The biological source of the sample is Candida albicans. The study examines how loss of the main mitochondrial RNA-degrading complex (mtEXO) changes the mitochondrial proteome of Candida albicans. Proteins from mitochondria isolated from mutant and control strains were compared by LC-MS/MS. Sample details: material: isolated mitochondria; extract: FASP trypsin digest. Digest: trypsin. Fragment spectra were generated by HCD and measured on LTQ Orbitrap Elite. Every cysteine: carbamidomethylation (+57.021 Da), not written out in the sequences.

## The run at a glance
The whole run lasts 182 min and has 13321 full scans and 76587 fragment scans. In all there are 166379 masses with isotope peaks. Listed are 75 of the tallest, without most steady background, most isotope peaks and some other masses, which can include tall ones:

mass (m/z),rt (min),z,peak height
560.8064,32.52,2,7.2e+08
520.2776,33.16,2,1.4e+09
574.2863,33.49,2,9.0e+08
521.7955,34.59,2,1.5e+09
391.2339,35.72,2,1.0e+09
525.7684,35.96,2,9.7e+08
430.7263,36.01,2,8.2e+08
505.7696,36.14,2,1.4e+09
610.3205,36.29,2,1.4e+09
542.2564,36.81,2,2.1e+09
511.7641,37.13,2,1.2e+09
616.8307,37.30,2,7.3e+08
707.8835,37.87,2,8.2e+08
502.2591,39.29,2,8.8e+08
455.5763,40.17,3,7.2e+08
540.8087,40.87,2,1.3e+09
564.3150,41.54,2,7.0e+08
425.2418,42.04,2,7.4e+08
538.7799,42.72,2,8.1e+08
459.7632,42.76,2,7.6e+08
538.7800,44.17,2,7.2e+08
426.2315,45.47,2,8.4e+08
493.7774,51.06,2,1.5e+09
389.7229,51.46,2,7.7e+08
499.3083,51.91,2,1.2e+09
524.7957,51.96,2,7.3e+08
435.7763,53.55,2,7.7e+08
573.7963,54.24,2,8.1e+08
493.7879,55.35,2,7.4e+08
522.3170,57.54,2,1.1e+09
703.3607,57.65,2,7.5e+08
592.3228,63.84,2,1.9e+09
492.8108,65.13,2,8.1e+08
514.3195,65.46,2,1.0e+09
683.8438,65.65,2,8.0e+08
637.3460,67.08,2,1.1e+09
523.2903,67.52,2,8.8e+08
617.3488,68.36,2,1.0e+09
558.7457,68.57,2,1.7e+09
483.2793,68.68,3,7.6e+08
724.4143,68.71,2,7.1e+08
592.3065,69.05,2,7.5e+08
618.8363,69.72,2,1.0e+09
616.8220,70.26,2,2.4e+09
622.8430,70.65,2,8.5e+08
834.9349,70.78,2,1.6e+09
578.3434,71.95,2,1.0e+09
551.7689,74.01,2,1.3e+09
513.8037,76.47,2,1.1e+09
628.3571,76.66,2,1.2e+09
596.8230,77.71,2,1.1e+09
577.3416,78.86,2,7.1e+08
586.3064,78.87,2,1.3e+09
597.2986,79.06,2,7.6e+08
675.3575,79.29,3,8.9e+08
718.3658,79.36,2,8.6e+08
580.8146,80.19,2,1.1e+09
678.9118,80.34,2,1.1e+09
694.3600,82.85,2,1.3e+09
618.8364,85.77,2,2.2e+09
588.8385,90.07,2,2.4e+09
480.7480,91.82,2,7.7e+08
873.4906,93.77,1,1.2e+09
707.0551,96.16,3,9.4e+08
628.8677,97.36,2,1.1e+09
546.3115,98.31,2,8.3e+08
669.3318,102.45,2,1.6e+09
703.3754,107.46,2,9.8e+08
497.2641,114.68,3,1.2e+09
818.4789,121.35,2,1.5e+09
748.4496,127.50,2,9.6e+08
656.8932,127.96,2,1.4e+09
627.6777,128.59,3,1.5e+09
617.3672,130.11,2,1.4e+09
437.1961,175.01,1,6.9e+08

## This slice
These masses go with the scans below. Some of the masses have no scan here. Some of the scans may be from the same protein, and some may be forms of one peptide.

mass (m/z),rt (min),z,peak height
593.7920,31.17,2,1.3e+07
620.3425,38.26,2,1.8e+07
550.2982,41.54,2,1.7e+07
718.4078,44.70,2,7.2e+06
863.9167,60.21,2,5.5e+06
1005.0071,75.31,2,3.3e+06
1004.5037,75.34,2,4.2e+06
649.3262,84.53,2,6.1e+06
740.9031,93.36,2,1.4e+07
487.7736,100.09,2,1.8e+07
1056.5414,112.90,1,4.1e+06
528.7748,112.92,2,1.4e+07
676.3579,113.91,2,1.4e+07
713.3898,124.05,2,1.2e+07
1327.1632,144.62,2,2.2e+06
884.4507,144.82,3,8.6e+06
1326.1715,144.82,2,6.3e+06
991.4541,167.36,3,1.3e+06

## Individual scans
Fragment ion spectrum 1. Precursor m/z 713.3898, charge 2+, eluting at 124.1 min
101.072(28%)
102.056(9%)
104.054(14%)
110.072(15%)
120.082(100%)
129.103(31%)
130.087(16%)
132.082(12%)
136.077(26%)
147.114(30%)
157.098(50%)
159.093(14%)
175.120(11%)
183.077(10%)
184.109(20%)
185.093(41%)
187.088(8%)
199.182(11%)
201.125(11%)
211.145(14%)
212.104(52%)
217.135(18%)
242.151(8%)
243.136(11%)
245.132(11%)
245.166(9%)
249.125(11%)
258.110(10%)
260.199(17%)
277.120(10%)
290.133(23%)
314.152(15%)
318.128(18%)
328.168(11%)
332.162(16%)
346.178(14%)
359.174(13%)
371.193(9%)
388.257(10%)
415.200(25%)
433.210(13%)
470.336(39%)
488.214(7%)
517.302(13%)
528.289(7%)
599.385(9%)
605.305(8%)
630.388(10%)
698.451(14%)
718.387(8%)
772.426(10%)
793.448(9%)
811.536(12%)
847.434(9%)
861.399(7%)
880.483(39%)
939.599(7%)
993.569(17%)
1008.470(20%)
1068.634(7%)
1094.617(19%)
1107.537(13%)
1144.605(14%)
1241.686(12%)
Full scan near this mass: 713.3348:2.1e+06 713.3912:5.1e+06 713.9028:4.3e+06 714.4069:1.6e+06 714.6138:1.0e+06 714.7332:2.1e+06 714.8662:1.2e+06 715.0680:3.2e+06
Explained peaks:
y_1+	147.11
y_2+	260.20
y_3+	388.26
y_4+	517.30
y_5+	630.39
y_6+	793.45
y_7+	880.48
y_8+	993.57
y_9+	1094.62
y_10+	1241.69
b_2+	185.09
b_3+	332.16
b_4+	433.21
y_1-H2O+	129.10
y_1-NH3+	130.09
b_3-H2O+	314.15
b_4-H2O+	415.20
b_5-H2O+	528.29
a_2+	157.10
internal IS	201.13
internal PF-CO	217.14
internal QL	242.15
internal LE	243.14
internal PF	245.13
internal FT	249.13
internal EQ	258.11
internal PFT-H2O	328.17
internal PFT	346.18
internal LEQ	371.19
imm Q	101.07
imm E	102.06
imm F	120.08
imm Y	136.08
Best hit: SPFTISYLEQLK (0.99)
Protein: ATP-binding cassette transporter (SNQ2, A0A1D8PQ95)

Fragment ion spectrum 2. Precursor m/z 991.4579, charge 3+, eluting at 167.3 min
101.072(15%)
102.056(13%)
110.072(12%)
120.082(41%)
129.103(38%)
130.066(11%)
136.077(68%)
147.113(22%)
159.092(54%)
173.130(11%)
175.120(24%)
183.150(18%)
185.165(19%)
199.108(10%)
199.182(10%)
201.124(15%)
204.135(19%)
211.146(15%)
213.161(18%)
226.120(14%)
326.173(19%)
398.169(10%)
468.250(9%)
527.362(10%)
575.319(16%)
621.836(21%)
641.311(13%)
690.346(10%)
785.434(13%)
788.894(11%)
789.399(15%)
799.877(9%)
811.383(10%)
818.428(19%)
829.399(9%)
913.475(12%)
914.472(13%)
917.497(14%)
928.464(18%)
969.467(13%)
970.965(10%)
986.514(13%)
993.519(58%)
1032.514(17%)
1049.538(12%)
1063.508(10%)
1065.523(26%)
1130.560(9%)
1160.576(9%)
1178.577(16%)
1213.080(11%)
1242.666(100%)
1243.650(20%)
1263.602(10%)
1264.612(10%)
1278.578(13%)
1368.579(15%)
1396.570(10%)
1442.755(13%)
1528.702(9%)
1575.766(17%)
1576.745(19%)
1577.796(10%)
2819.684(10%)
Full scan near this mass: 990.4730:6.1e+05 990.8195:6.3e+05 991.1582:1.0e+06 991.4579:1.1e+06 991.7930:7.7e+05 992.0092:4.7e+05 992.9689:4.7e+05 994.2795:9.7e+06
Explained peaks: no ion series assigned
Best hit: unknown

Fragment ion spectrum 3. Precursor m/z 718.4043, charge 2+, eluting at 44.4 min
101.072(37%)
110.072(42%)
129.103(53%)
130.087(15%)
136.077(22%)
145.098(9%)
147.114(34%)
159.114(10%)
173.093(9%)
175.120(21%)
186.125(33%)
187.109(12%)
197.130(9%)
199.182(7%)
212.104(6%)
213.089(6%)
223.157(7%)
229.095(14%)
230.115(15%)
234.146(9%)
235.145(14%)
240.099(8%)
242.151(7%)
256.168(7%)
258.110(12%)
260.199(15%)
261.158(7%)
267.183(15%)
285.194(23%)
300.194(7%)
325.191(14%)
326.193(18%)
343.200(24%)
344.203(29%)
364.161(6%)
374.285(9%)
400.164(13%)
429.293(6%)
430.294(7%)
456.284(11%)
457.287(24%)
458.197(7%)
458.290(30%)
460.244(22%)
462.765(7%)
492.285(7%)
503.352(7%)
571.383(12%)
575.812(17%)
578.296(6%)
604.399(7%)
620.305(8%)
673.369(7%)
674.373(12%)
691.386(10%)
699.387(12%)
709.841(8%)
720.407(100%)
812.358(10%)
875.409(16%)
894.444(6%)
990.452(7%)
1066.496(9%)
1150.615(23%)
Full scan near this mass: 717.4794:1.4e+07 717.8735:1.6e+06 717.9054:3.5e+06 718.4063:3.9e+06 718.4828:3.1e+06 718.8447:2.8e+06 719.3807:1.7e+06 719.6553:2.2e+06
Explained peaks:
y_1+	147.11
y_4+	460.24
y_6+	674.37
y_8++	462.77
y_10+	1150.62
y_10++	575.81
b_2+	186.13
b_3+	285.19
y_1-H2O+	129.10
y_1-NH3+	130.09
b_3-H2O+	267.18
internal PEH	364.16
internal PEHIT	578.30
internal PEHITL	691.39
imm H	110.07
Best hit: GKVPEHITLPSEK picked at isotope +1 (0.99)
Protein: ATP-binding cassette transporter (SNQ2, A0A1D8PQ95)

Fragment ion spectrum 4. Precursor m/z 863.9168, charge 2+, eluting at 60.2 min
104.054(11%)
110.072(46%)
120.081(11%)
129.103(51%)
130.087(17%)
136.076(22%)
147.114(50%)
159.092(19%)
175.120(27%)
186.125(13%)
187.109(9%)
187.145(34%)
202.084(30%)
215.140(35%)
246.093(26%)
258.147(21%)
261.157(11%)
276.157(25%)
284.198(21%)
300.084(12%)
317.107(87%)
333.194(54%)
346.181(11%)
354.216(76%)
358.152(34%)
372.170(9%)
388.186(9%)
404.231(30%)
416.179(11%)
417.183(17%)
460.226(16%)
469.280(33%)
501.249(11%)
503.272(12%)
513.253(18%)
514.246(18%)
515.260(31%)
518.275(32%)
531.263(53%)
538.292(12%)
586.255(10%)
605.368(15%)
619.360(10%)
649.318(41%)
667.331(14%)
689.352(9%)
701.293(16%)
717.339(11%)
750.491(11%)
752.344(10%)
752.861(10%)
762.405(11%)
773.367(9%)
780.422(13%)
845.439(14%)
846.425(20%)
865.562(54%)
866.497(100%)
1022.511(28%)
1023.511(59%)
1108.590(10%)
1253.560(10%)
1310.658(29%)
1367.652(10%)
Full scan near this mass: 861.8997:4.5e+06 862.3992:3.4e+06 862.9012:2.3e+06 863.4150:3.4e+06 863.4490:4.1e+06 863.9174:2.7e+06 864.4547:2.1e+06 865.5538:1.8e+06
Explained peaks:
y_1+	147.11
y_2+	276.16
y_4+	538.29
y_5+	667.33
y_6+	780.42
y_9+	1108.59
y_11+	1310.66
b_2+	202.08
b_3+	317.11
b_4+	416.18
y_1-H2O+	129.10
y_1-NH3+	130.09
y_2-H2O+	258.15
y_5-H2O+	649.32
y_6-H2O+	762.41
b_3-NH3+	300.08
b_11-NH3++	586.26
b_13-NH3++	717.34
a_4+	388.19
imm Y	136.08
Best hit: SNDVSDAEKLEYVEK picked at isotope +1 (0.99)
Protein: ATP-binding cassette transporter (SNQ2, A0A1D8PQ95)

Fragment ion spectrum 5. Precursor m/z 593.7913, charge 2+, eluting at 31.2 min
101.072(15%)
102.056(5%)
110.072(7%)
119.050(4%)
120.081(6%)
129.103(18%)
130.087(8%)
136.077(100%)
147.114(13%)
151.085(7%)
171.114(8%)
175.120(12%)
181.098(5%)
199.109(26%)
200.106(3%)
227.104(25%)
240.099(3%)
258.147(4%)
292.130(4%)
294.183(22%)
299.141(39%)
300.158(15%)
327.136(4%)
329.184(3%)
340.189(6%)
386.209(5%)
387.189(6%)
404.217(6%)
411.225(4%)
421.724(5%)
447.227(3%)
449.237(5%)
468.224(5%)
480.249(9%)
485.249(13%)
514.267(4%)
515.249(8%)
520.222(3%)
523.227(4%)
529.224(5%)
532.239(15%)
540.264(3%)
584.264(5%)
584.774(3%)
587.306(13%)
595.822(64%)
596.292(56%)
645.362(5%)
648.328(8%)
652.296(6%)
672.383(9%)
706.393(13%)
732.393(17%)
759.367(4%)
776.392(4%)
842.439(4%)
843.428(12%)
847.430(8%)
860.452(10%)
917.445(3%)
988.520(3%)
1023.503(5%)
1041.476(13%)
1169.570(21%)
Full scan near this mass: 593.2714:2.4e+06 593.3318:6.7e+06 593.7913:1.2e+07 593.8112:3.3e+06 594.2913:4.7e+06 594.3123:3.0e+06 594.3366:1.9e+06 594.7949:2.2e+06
Explained peaks:
y_1+	147.11
y_3+	404.22
y_5+	645.36
y_6+	732.39
y_7+	860.45
b_2+	327.14
y_1-H2O+	129.10
y_1-NH3+	130.09
y_2-H2O+	258.15
y_3-H2O+	386.21
y_3-NH3+	387.19
y_4-H2O+	514.27
y_4-NH3+	515.25
y_7-H2O+	842.44
y_7-NH3+	843.43
y_7-H2O++	421.72
a_2+	299.14
internal QSI	329.18
imm Q	101.07
imm E	102.06
imm Y	136.08
Best hit: YYQSIQQEK (0.99)
Protein: ATP-binding cassette transporter (SNQ2, A0A1D8PQ95)

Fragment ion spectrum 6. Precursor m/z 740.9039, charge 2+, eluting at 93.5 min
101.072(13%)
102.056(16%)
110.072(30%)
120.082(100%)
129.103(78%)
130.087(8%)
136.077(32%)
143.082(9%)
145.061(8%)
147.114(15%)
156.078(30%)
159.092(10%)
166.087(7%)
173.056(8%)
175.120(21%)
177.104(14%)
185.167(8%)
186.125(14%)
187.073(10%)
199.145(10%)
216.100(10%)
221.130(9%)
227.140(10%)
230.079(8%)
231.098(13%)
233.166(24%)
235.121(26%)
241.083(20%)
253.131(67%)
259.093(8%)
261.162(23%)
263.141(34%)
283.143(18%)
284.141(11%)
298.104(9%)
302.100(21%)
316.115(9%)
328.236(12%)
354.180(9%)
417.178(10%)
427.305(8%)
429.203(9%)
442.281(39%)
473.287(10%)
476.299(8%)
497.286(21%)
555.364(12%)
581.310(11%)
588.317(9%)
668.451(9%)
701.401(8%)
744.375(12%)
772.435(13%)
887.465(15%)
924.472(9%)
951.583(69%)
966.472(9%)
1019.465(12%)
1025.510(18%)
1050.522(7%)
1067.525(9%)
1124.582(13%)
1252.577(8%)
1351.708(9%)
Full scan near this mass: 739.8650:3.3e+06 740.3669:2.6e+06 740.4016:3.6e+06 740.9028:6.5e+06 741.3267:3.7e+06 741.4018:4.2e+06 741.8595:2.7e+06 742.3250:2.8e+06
Explained peaks:
y_1+	175.12
y_4+	442.28
y_8+	924.47
y_9+	1025.51
y_10+	1124.58
y_13+	1351.71
b_2+	186.13
y_7-NH3+	744.38
b_7-H2O+	701.40
imm F	120.08
imm Y	136.08
Best hit: KGGIVTYFGDIGPR picked at isotope +1 (0.99)
Protein: ATP-binding cassette transporter (SNQ2, A0A1D8PQ95)

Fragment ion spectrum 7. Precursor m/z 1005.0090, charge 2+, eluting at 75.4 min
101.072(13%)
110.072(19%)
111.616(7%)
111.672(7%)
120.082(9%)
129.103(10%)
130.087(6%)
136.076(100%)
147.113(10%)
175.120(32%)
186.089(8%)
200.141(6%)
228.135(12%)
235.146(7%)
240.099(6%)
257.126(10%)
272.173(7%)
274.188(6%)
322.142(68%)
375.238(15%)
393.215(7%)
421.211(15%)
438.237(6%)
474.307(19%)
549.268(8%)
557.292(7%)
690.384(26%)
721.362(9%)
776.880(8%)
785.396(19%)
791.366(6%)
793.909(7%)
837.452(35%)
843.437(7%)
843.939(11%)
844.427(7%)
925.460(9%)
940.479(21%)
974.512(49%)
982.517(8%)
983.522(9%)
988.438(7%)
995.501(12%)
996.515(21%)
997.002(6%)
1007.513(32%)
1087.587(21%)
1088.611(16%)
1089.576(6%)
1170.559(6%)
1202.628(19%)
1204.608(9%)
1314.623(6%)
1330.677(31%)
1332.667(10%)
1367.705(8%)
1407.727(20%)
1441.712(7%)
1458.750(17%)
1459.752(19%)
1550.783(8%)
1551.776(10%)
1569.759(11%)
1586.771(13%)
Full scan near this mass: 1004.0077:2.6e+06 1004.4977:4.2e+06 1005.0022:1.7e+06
Explained peaks:
y_1+	175.12
y_2+	274.19
y_3+	375.24
y_4+	474.31
y_6+	690.38
y_7+	837.45
y_8+	974.51
y_9+	1087.59
y_10+	1202.63
y_11+	1330.68
y_12+	1458.75
y_13++	793.91
y_14++	843.44
b_3+	322.14
b_4+	421.21
b_5+	549.27
b_10+	1170.56
y_12-NH3+	1441.71
y_12-NH3++	721.36
y_13-NH3+	1569.76
y_13-NH3++	785.40
a_4+	393.22
parent-NH3++	995.50
internal VQ-CO	200.14
internal VQ	228.14
internal QQ	257.13
imm Q	101.07
imm H	110.07
imm F	120.08
imm Y	136.08
y_14++ isotope	843.94
y_12+ isotope	1459.75
Best hit: TGYVQQQDIHFSEVTVR picked at isotope +2 (0.99)
Protein: ATP-binding cassette transporter (SNQ2, A0A1D8PQ95)

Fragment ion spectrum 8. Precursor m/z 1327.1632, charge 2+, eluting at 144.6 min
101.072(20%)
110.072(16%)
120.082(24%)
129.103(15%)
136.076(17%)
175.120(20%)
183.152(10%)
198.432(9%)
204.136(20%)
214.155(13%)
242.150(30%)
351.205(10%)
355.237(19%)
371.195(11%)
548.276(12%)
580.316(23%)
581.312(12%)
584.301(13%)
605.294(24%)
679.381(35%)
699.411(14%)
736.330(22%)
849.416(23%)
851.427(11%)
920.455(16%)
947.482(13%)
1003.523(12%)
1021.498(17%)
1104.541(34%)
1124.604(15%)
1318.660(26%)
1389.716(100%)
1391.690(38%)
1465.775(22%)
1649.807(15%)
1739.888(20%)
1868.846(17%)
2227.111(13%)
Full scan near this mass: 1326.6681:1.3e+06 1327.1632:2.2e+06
Explained peaks:
y_2+	204.14
y_6+	548.28
y_7+	605.29
y_8+	736.33
y_9+	849.42
y_10+	920.46
y_11+	1021.50
y_15+	1389.72
b_2+	242.15
b_3+	355.24
b_9+	1003.52
y_1-H2O+	129.10
b_5-NH3+	580.32
b_6-NH3+	679.38
a_1+	101.07
a_2+	214.16
imm Y	136.08
Best hit: QLLQNVSGYCVPGTLTALMGESGAGK picked at isotope +2 (0.45); or QLLQN[Deamidated]VSGYCVPGTLTALMGESGAGK picked at isotope +1 (0.35); or QLLQ[Deamidated]NVSGYCVPGTLTALMGESGAGK picked at isotope +1 (0.05)
Either deamidation, or the instrument picked a heavier isotope.
Protein: ATP-binding cassette transporter (SNQ2, A0A1D8PQ95)

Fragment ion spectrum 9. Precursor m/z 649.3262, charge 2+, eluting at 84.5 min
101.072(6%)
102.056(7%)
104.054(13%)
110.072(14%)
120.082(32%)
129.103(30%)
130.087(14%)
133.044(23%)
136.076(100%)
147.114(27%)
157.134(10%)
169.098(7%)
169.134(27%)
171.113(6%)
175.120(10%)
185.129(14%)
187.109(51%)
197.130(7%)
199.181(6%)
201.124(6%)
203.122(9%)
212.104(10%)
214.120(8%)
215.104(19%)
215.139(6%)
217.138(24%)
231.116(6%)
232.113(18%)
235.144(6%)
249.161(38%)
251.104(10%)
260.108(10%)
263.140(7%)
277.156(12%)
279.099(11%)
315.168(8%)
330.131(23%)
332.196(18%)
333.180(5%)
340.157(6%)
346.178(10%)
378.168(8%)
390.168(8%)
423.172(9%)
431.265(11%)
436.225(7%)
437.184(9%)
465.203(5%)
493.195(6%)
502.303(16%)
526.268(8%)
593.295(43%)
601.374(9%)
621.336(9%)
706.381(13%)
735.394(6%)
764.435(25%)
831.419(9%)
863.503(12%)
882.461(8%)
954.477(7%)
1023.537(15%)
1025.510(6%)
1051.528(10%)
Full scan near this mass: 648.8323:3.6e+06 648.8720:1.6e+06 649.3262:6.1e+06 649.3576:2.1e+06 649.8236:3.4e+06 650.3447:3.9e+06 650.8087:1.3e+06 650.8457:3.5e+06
Explained peaks:
y_1+	147.11
y_3+	333.18
y_5+	593.30
y_6+	706.38
b_2+	215.10
b_3+	330.13
b_4+	493.20
y_1-H2O+	129.10
y_1-NH3+	130.09
y_3-H2O+	315.17
a_2+	187.11
a_4+	465.20
internal VDY	378.17
internal PYE	390.17
imm E	102.06
imm Y	136.08
Best hit: DVDYVIPYEGK (0.90)
Protein: ATP-binding cassette transporter (SNQ2, A0A1D8PQ95)

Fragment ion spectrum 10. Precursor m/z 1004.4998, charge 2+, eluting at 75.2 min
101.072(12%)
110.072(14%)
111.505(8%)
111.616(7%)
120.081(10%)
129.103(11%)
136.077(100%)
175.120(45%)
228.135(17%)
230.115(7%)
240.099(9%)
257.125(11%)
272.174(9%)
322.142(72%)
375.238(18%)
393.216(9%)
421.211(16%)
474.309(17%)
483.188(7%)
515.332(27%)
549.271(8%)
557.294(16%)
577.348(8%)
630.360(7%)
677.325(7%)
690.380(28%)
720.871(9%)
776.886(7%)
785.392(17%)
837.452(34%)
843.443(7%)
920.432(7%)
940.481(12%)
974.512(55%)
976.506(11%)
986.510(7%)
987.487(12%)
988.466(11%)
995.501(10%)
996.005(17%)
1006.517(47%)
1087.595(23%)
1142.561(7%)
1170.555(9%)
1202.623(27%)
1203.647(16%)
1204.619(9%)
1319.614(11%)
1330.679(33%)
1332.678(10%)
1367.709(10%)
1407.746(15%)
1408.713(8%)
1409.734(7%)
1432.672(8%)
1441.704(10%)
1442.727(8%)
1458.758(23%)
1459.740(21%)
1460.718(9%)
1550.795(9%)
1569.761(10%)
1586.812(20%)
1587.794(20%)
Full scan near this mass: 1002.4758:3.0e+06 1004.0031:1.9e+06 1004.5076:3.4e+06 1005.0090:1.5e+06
Explained peaks:
y_1+	175.12
y_3+	375.24
y_4+	474.31
y_6+	690.38
y_7+	837.45
y_8+	974.51
y_9+	1087.60
y_10+	1202.62
y_11+	1330.68
y_13+	1586.81
y_14++	843.44
b_3+	322.14
b_4+	421.21
b_5+	549.27
b_6+	677.33
b_10+	1170.56
y_12-NH3+	1441.70
y_12-H2O++	720.87
y_13-NH3++	785.39
a_4+	393.22
a_10+	1142.56
parent-NH3++	995.50
internal VQ	228.14
internal QQ	257.13
imm Q	101.07
imm H	110.07
imm F	120.08
imm Y	136.08
parent-NH3++ isotope	996.01
Best hit: TGYVQQQDIHFSEVTVR picked at isotope +1 (0.90)
Protein: ATP-binding cassette transporter (SNQ2, A0A1D8PQ95)

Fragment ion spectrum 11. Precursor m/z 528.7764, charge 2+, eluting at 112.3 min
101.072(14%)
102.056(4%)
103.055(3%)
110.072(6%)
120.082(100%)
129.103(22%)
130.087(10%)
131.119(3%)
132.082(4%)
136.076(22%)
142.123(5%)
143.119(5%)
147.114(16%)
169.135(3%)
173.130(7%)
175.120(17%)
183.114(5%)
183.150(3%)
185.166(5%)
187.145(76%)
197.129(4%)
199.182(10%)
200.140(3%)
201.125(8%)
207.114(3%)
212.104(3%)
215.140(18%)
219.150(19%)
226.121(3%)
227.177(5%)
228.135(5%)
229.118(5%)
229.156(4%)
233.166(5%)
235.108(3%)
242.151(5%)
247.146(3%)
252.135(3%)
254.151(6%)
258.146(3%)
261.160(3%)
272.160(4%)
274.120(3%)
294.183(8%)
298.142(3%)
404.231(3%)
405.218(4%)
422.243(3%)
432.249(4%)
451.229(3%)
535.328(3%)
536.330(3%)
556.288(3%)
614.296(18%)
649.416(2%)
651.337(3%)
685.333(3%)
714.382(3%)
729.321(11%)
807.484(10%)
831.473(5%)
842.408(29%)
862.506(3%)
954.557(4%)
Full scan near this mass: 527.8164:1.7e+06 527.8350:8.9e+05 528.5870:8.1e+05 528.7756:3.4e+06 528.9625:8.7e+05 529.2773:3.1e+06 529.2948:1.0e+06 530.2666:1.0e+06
Explained peaks:
y_1+	175.12
y_3+	451.23
y_4+	614.30
y_5+	729.32
y_6+	842.41
b_2+	215.14
b_2-H2O+	197.13
a_2+	187.15
internal IL-CO	199.18
internal LD-CO	201.13
internal IL	227.18
internal LD	229.12
imm E	102.06
imm F	120.08
imm Y	136.08
Best hit: TILDYFER (0.99)
Protein: ATP-binding cassette transporter (SNQ2, A0A1D8PQ95)

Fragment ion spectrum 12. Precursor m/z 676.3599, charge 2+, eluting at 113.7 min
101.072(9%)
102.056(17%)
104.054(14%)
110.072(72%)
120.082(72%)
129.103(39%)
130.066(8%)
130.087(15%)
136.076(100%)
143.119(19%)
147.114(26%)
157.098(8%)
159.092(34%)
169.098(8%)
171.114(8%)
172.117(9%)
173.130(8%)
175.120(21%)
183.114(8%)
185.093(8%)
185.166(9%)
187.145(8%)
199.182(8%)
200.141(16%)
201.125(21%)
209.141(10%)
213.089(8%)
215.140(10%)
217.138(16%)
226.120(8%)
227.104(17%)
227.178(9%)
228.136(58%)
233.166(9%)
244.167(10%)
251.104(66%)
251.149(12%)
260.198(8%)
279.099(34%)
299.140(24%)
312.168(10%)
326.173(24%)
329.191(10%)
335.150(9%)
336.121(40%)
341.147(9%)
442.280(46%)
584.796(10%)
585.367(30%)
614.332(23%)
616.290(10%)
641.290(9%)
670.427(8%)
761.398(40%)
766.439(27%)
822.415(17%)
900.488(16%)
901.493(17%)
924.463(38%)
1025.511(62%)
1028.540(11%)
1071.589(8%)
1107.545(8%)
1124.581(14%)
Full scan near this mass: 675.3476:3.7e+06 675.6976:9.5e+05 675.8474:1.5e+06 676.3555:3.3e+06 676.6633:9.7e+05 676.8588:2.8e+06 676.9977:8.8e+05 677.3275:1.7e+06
Explained peaks:
y_1+	175.12
y_4+	442.28
y_6+	614.33
y_7+	761.40
y_8+	924.46
y_9+	1025.51
y_10+	1124.58
b_3+	228.14
y_3-NH3+	312.17
y_10-NH3+	1107.55
a_3+	200.14
imm F	120.08
imm Y	136.08
Best hit: GGIVTYFGDIGPR (0.99)
Protein: ATP-binding cassette transporter (SNQ2, A0A1D8PQ95)

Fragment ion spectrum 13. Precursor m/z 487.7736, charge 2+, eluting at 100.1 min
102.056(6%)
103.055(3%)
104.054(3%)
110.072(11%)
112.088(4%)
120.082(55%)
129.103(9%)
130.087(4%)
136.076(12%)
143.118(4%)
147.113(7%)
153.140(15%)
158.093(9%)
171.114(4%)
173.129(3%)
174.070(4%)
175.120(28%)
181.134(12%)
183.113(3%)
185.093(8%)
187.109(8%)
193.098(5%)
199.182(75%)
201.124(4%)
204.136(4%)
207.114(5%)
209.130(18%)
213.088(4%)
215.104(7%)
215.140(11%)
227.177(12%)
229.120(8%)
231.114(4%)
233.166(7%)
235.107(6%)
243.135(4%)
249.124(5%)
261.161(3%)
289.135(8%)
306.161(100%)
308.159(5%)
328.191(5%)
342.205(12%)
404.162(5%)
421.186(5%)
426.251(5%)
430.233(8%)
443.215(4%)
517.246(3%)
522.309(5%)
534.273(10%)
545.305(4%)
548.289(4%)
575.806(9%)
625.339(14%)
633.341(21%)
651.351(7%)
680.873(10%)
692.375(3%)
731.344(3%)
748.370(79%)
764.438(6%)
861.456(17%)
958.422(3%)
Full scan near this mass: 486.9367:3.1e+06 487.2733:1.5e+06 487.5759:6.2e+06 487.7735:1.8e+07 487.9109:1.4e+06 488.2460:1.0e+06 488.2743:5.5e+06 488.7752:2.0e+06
Explained peaks:
y_1+	175.12
y_2+	306.16
y_3+	421.19
y_4+	534.27
y_5+	633.34
y_6+	748.37
y_7+	861.46
b_2+	227.18
b_3+	342.21
y_1-NH3+	158.09
y_2-NH3+	289.14
y_3-NH3+	404.16
y_4-NH3+	517.25
y_6-NH3+	731.34
a_2+	199.18
internal DV-CO	187.11
internal ID-CO	201.12
internal DV	215.10
internal ID	229.12
internal IDV	328.19
internal DVLD	443.22
imm M	104.05
imm R-NH3	112.09
Best hit: IIDVLDMR (0.99)
Protein: ATP-binding cassette transporter (SNQ2, A0A1D8PQ95)

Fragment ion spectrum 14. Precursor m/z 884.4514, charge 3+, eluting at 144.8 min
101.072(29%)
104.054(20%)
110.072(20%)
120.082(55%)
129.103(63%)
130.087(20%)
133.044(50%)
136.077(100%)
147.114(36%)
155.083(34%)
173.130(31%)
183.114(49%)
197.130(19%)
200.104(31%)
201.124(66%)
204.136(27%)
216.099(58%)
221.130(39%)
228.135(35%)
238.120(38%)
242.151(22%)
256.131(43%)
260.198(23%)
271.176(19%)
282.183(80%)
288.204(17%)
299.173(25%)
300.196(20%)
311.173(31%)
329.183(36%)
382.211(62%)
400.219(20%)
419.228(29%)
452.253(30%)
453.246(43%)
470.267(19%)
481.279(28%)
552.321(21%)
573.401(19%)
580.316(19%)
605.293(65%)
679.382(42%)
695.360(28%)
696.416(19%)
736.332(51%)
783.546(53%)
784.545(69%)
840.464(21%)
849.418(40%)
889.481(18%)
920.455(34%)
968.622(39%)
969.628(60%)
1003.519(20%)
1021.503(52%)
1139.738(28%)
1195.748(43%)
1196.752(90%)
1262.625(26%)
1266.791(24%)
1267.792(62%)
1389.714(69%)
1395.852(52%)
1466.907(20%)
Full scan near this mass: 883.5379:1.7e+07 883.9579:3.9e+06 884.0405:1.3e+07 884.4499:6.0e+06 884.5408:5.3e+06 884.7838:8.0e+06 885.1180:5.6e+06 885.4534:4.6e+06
Explained peaks:
y_1+	147.11
y_2+	204.14
y_5+	419.23
y_7+	605.29
y_8+	736.33
y_9+	849.42
y_10+	920.46
y_11+	1021.50
y_15+	1389.71
y_15++	695.36
b_2+	242.15
b_6+	696.42
b_8+	840.46
b_9+	1003.52
b_11+	1262.63
y_1-H2O+	129.10
y_1-NH3+	130.09
b_5-NH3+	580.32
b_6-NH3+	679.38
a_1+	101.07
internal SGA	216.10
internal PGT-H2O	238.12
internal PGT	256.13
internal PGTLT	470.27
imm M	104.05
imm C(cam)	133.04
imm Y	136.08
Best hit: QLLQNVSGYCVPGTLTALMGESGAGK (0.99)
Protein: ATP-binding cassette transporter (SNQ2, A0A1D8PQ95)
Likely interfering peptide: VTVAGAAGGIGQPLSLLLK (2+), giving b_2+ 201.12, y_2+ 260.20, b_3+ 300.20, y_5+ 573.40, y_9+ 968.62, y_12+ 1195.75, y_13+ 1266.79

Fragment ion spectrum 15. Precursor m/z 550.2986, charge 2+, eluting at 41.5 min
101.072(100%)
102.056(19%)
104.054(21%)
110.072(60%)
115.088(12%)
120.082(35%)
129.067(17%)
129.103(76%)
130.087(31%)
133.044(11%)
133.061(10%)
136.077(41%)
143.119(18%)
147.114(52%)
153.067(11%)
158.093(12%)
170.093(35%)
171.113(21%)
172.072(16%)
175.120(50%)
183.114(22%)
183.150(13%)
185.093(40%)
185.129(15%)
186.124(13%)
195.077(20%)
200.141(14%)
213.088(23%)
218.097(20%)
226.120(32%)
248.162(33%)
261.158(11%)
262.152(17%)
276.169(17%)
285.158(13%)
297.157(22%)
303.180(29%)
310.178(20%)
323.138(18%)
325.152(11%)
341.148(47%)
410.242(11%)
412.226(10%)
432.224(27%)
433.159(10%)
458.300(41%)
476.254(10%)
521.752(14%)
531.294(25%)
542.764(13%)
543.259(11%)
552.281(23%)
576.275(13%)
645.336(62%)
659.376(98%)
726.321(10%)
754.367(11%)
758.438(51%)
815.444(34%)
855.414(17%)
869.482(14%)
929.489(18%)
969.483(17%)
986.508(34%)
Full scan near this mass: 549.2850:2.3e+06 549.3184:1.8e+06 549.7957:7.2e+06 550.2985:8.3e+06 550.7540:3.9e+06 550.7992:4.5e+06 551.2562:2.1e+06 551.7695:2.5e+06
Explained peaks:
y_1+	175.12
y_2+	303.18
y_3+	432.22
y_4+	531.29
y_5+	645.34
y_7+	815.44
y_8+	929.49
y_9+	986.51
b_2+	171.11
b_3+	285.16
y_1-NH3+	158.09
y_9-NH3+	969.48
b_4-NH3+	325.15
b_6-NH3+	552.28
a_2+	143.12
imm Q	101.07
imm E	102.06
Best hit: LGNGLNVEQR (0.99)
Protein: ATP-binding cassette transporter (SNQ2, A0A1D8PQ95)

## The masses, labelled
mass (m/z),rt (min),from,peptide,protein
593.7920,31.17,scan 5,YYQSIQQEK,SNQ2
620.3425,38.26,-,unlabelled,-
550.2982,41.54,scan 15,LGNGLNVEQR,SNQ2
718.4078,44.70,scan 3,GKVPEHITLPSEK picked at isotope +1,SNQ2
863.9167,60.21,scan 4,SNDVSDAEKLEYVEK picked at isotope +1,SNQ2
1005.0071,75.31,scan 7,TGYVQQQDIHFSEVTVR picked at isotope +2,SNQ2
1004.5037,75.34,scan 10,TGYVQQQDIHFSEVTVR picked at isotope +1,SNQ2
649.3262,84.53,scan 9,DVDYVIPYEGK,SNQ2
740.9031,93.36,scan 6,KGGIVTYFGDIGPR picked at isotope +1,SNQ2
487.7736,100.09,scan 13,IIDVLDMR,SNQ2
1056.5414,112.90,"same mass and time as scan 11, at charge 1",TILDYFER,SNQ2
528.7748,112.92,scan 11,TILDYFER,SNQ2
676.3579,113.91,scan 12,GGIVTYFGDIGPR,SNQ2
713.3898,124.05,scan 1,SPFTISYLEQLK,SNQ2
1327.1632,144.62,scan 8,QLLQNVSGYCVPGTLTALMGESGAGK picked at isotope +2 (uncertain),SNQ2
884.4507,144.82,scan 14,QLLQNVSGYCVPGTLTALMGESGAGK,SNQ2
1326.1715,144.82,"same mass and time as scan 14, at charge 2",QLLQNVSGYCVPGTLTALMGESGAGK,SNQ2
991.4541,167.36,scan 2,unlabelled,-

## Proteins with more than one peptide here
- Scans 1, 3, 4, 5, 6, 7, 8, 9, 10, 11, 12, 13, 14 and 15: 12 peptides of ATP-binding cassette transporter (SNQ2, A0A1D8PQ95). These scans cover residues 458-466, 474-485, 790-802, 849-859, 862-887, 922-938, 950-972, 982-991, 1062-1075 and 1078-1085 of its 1495 residues.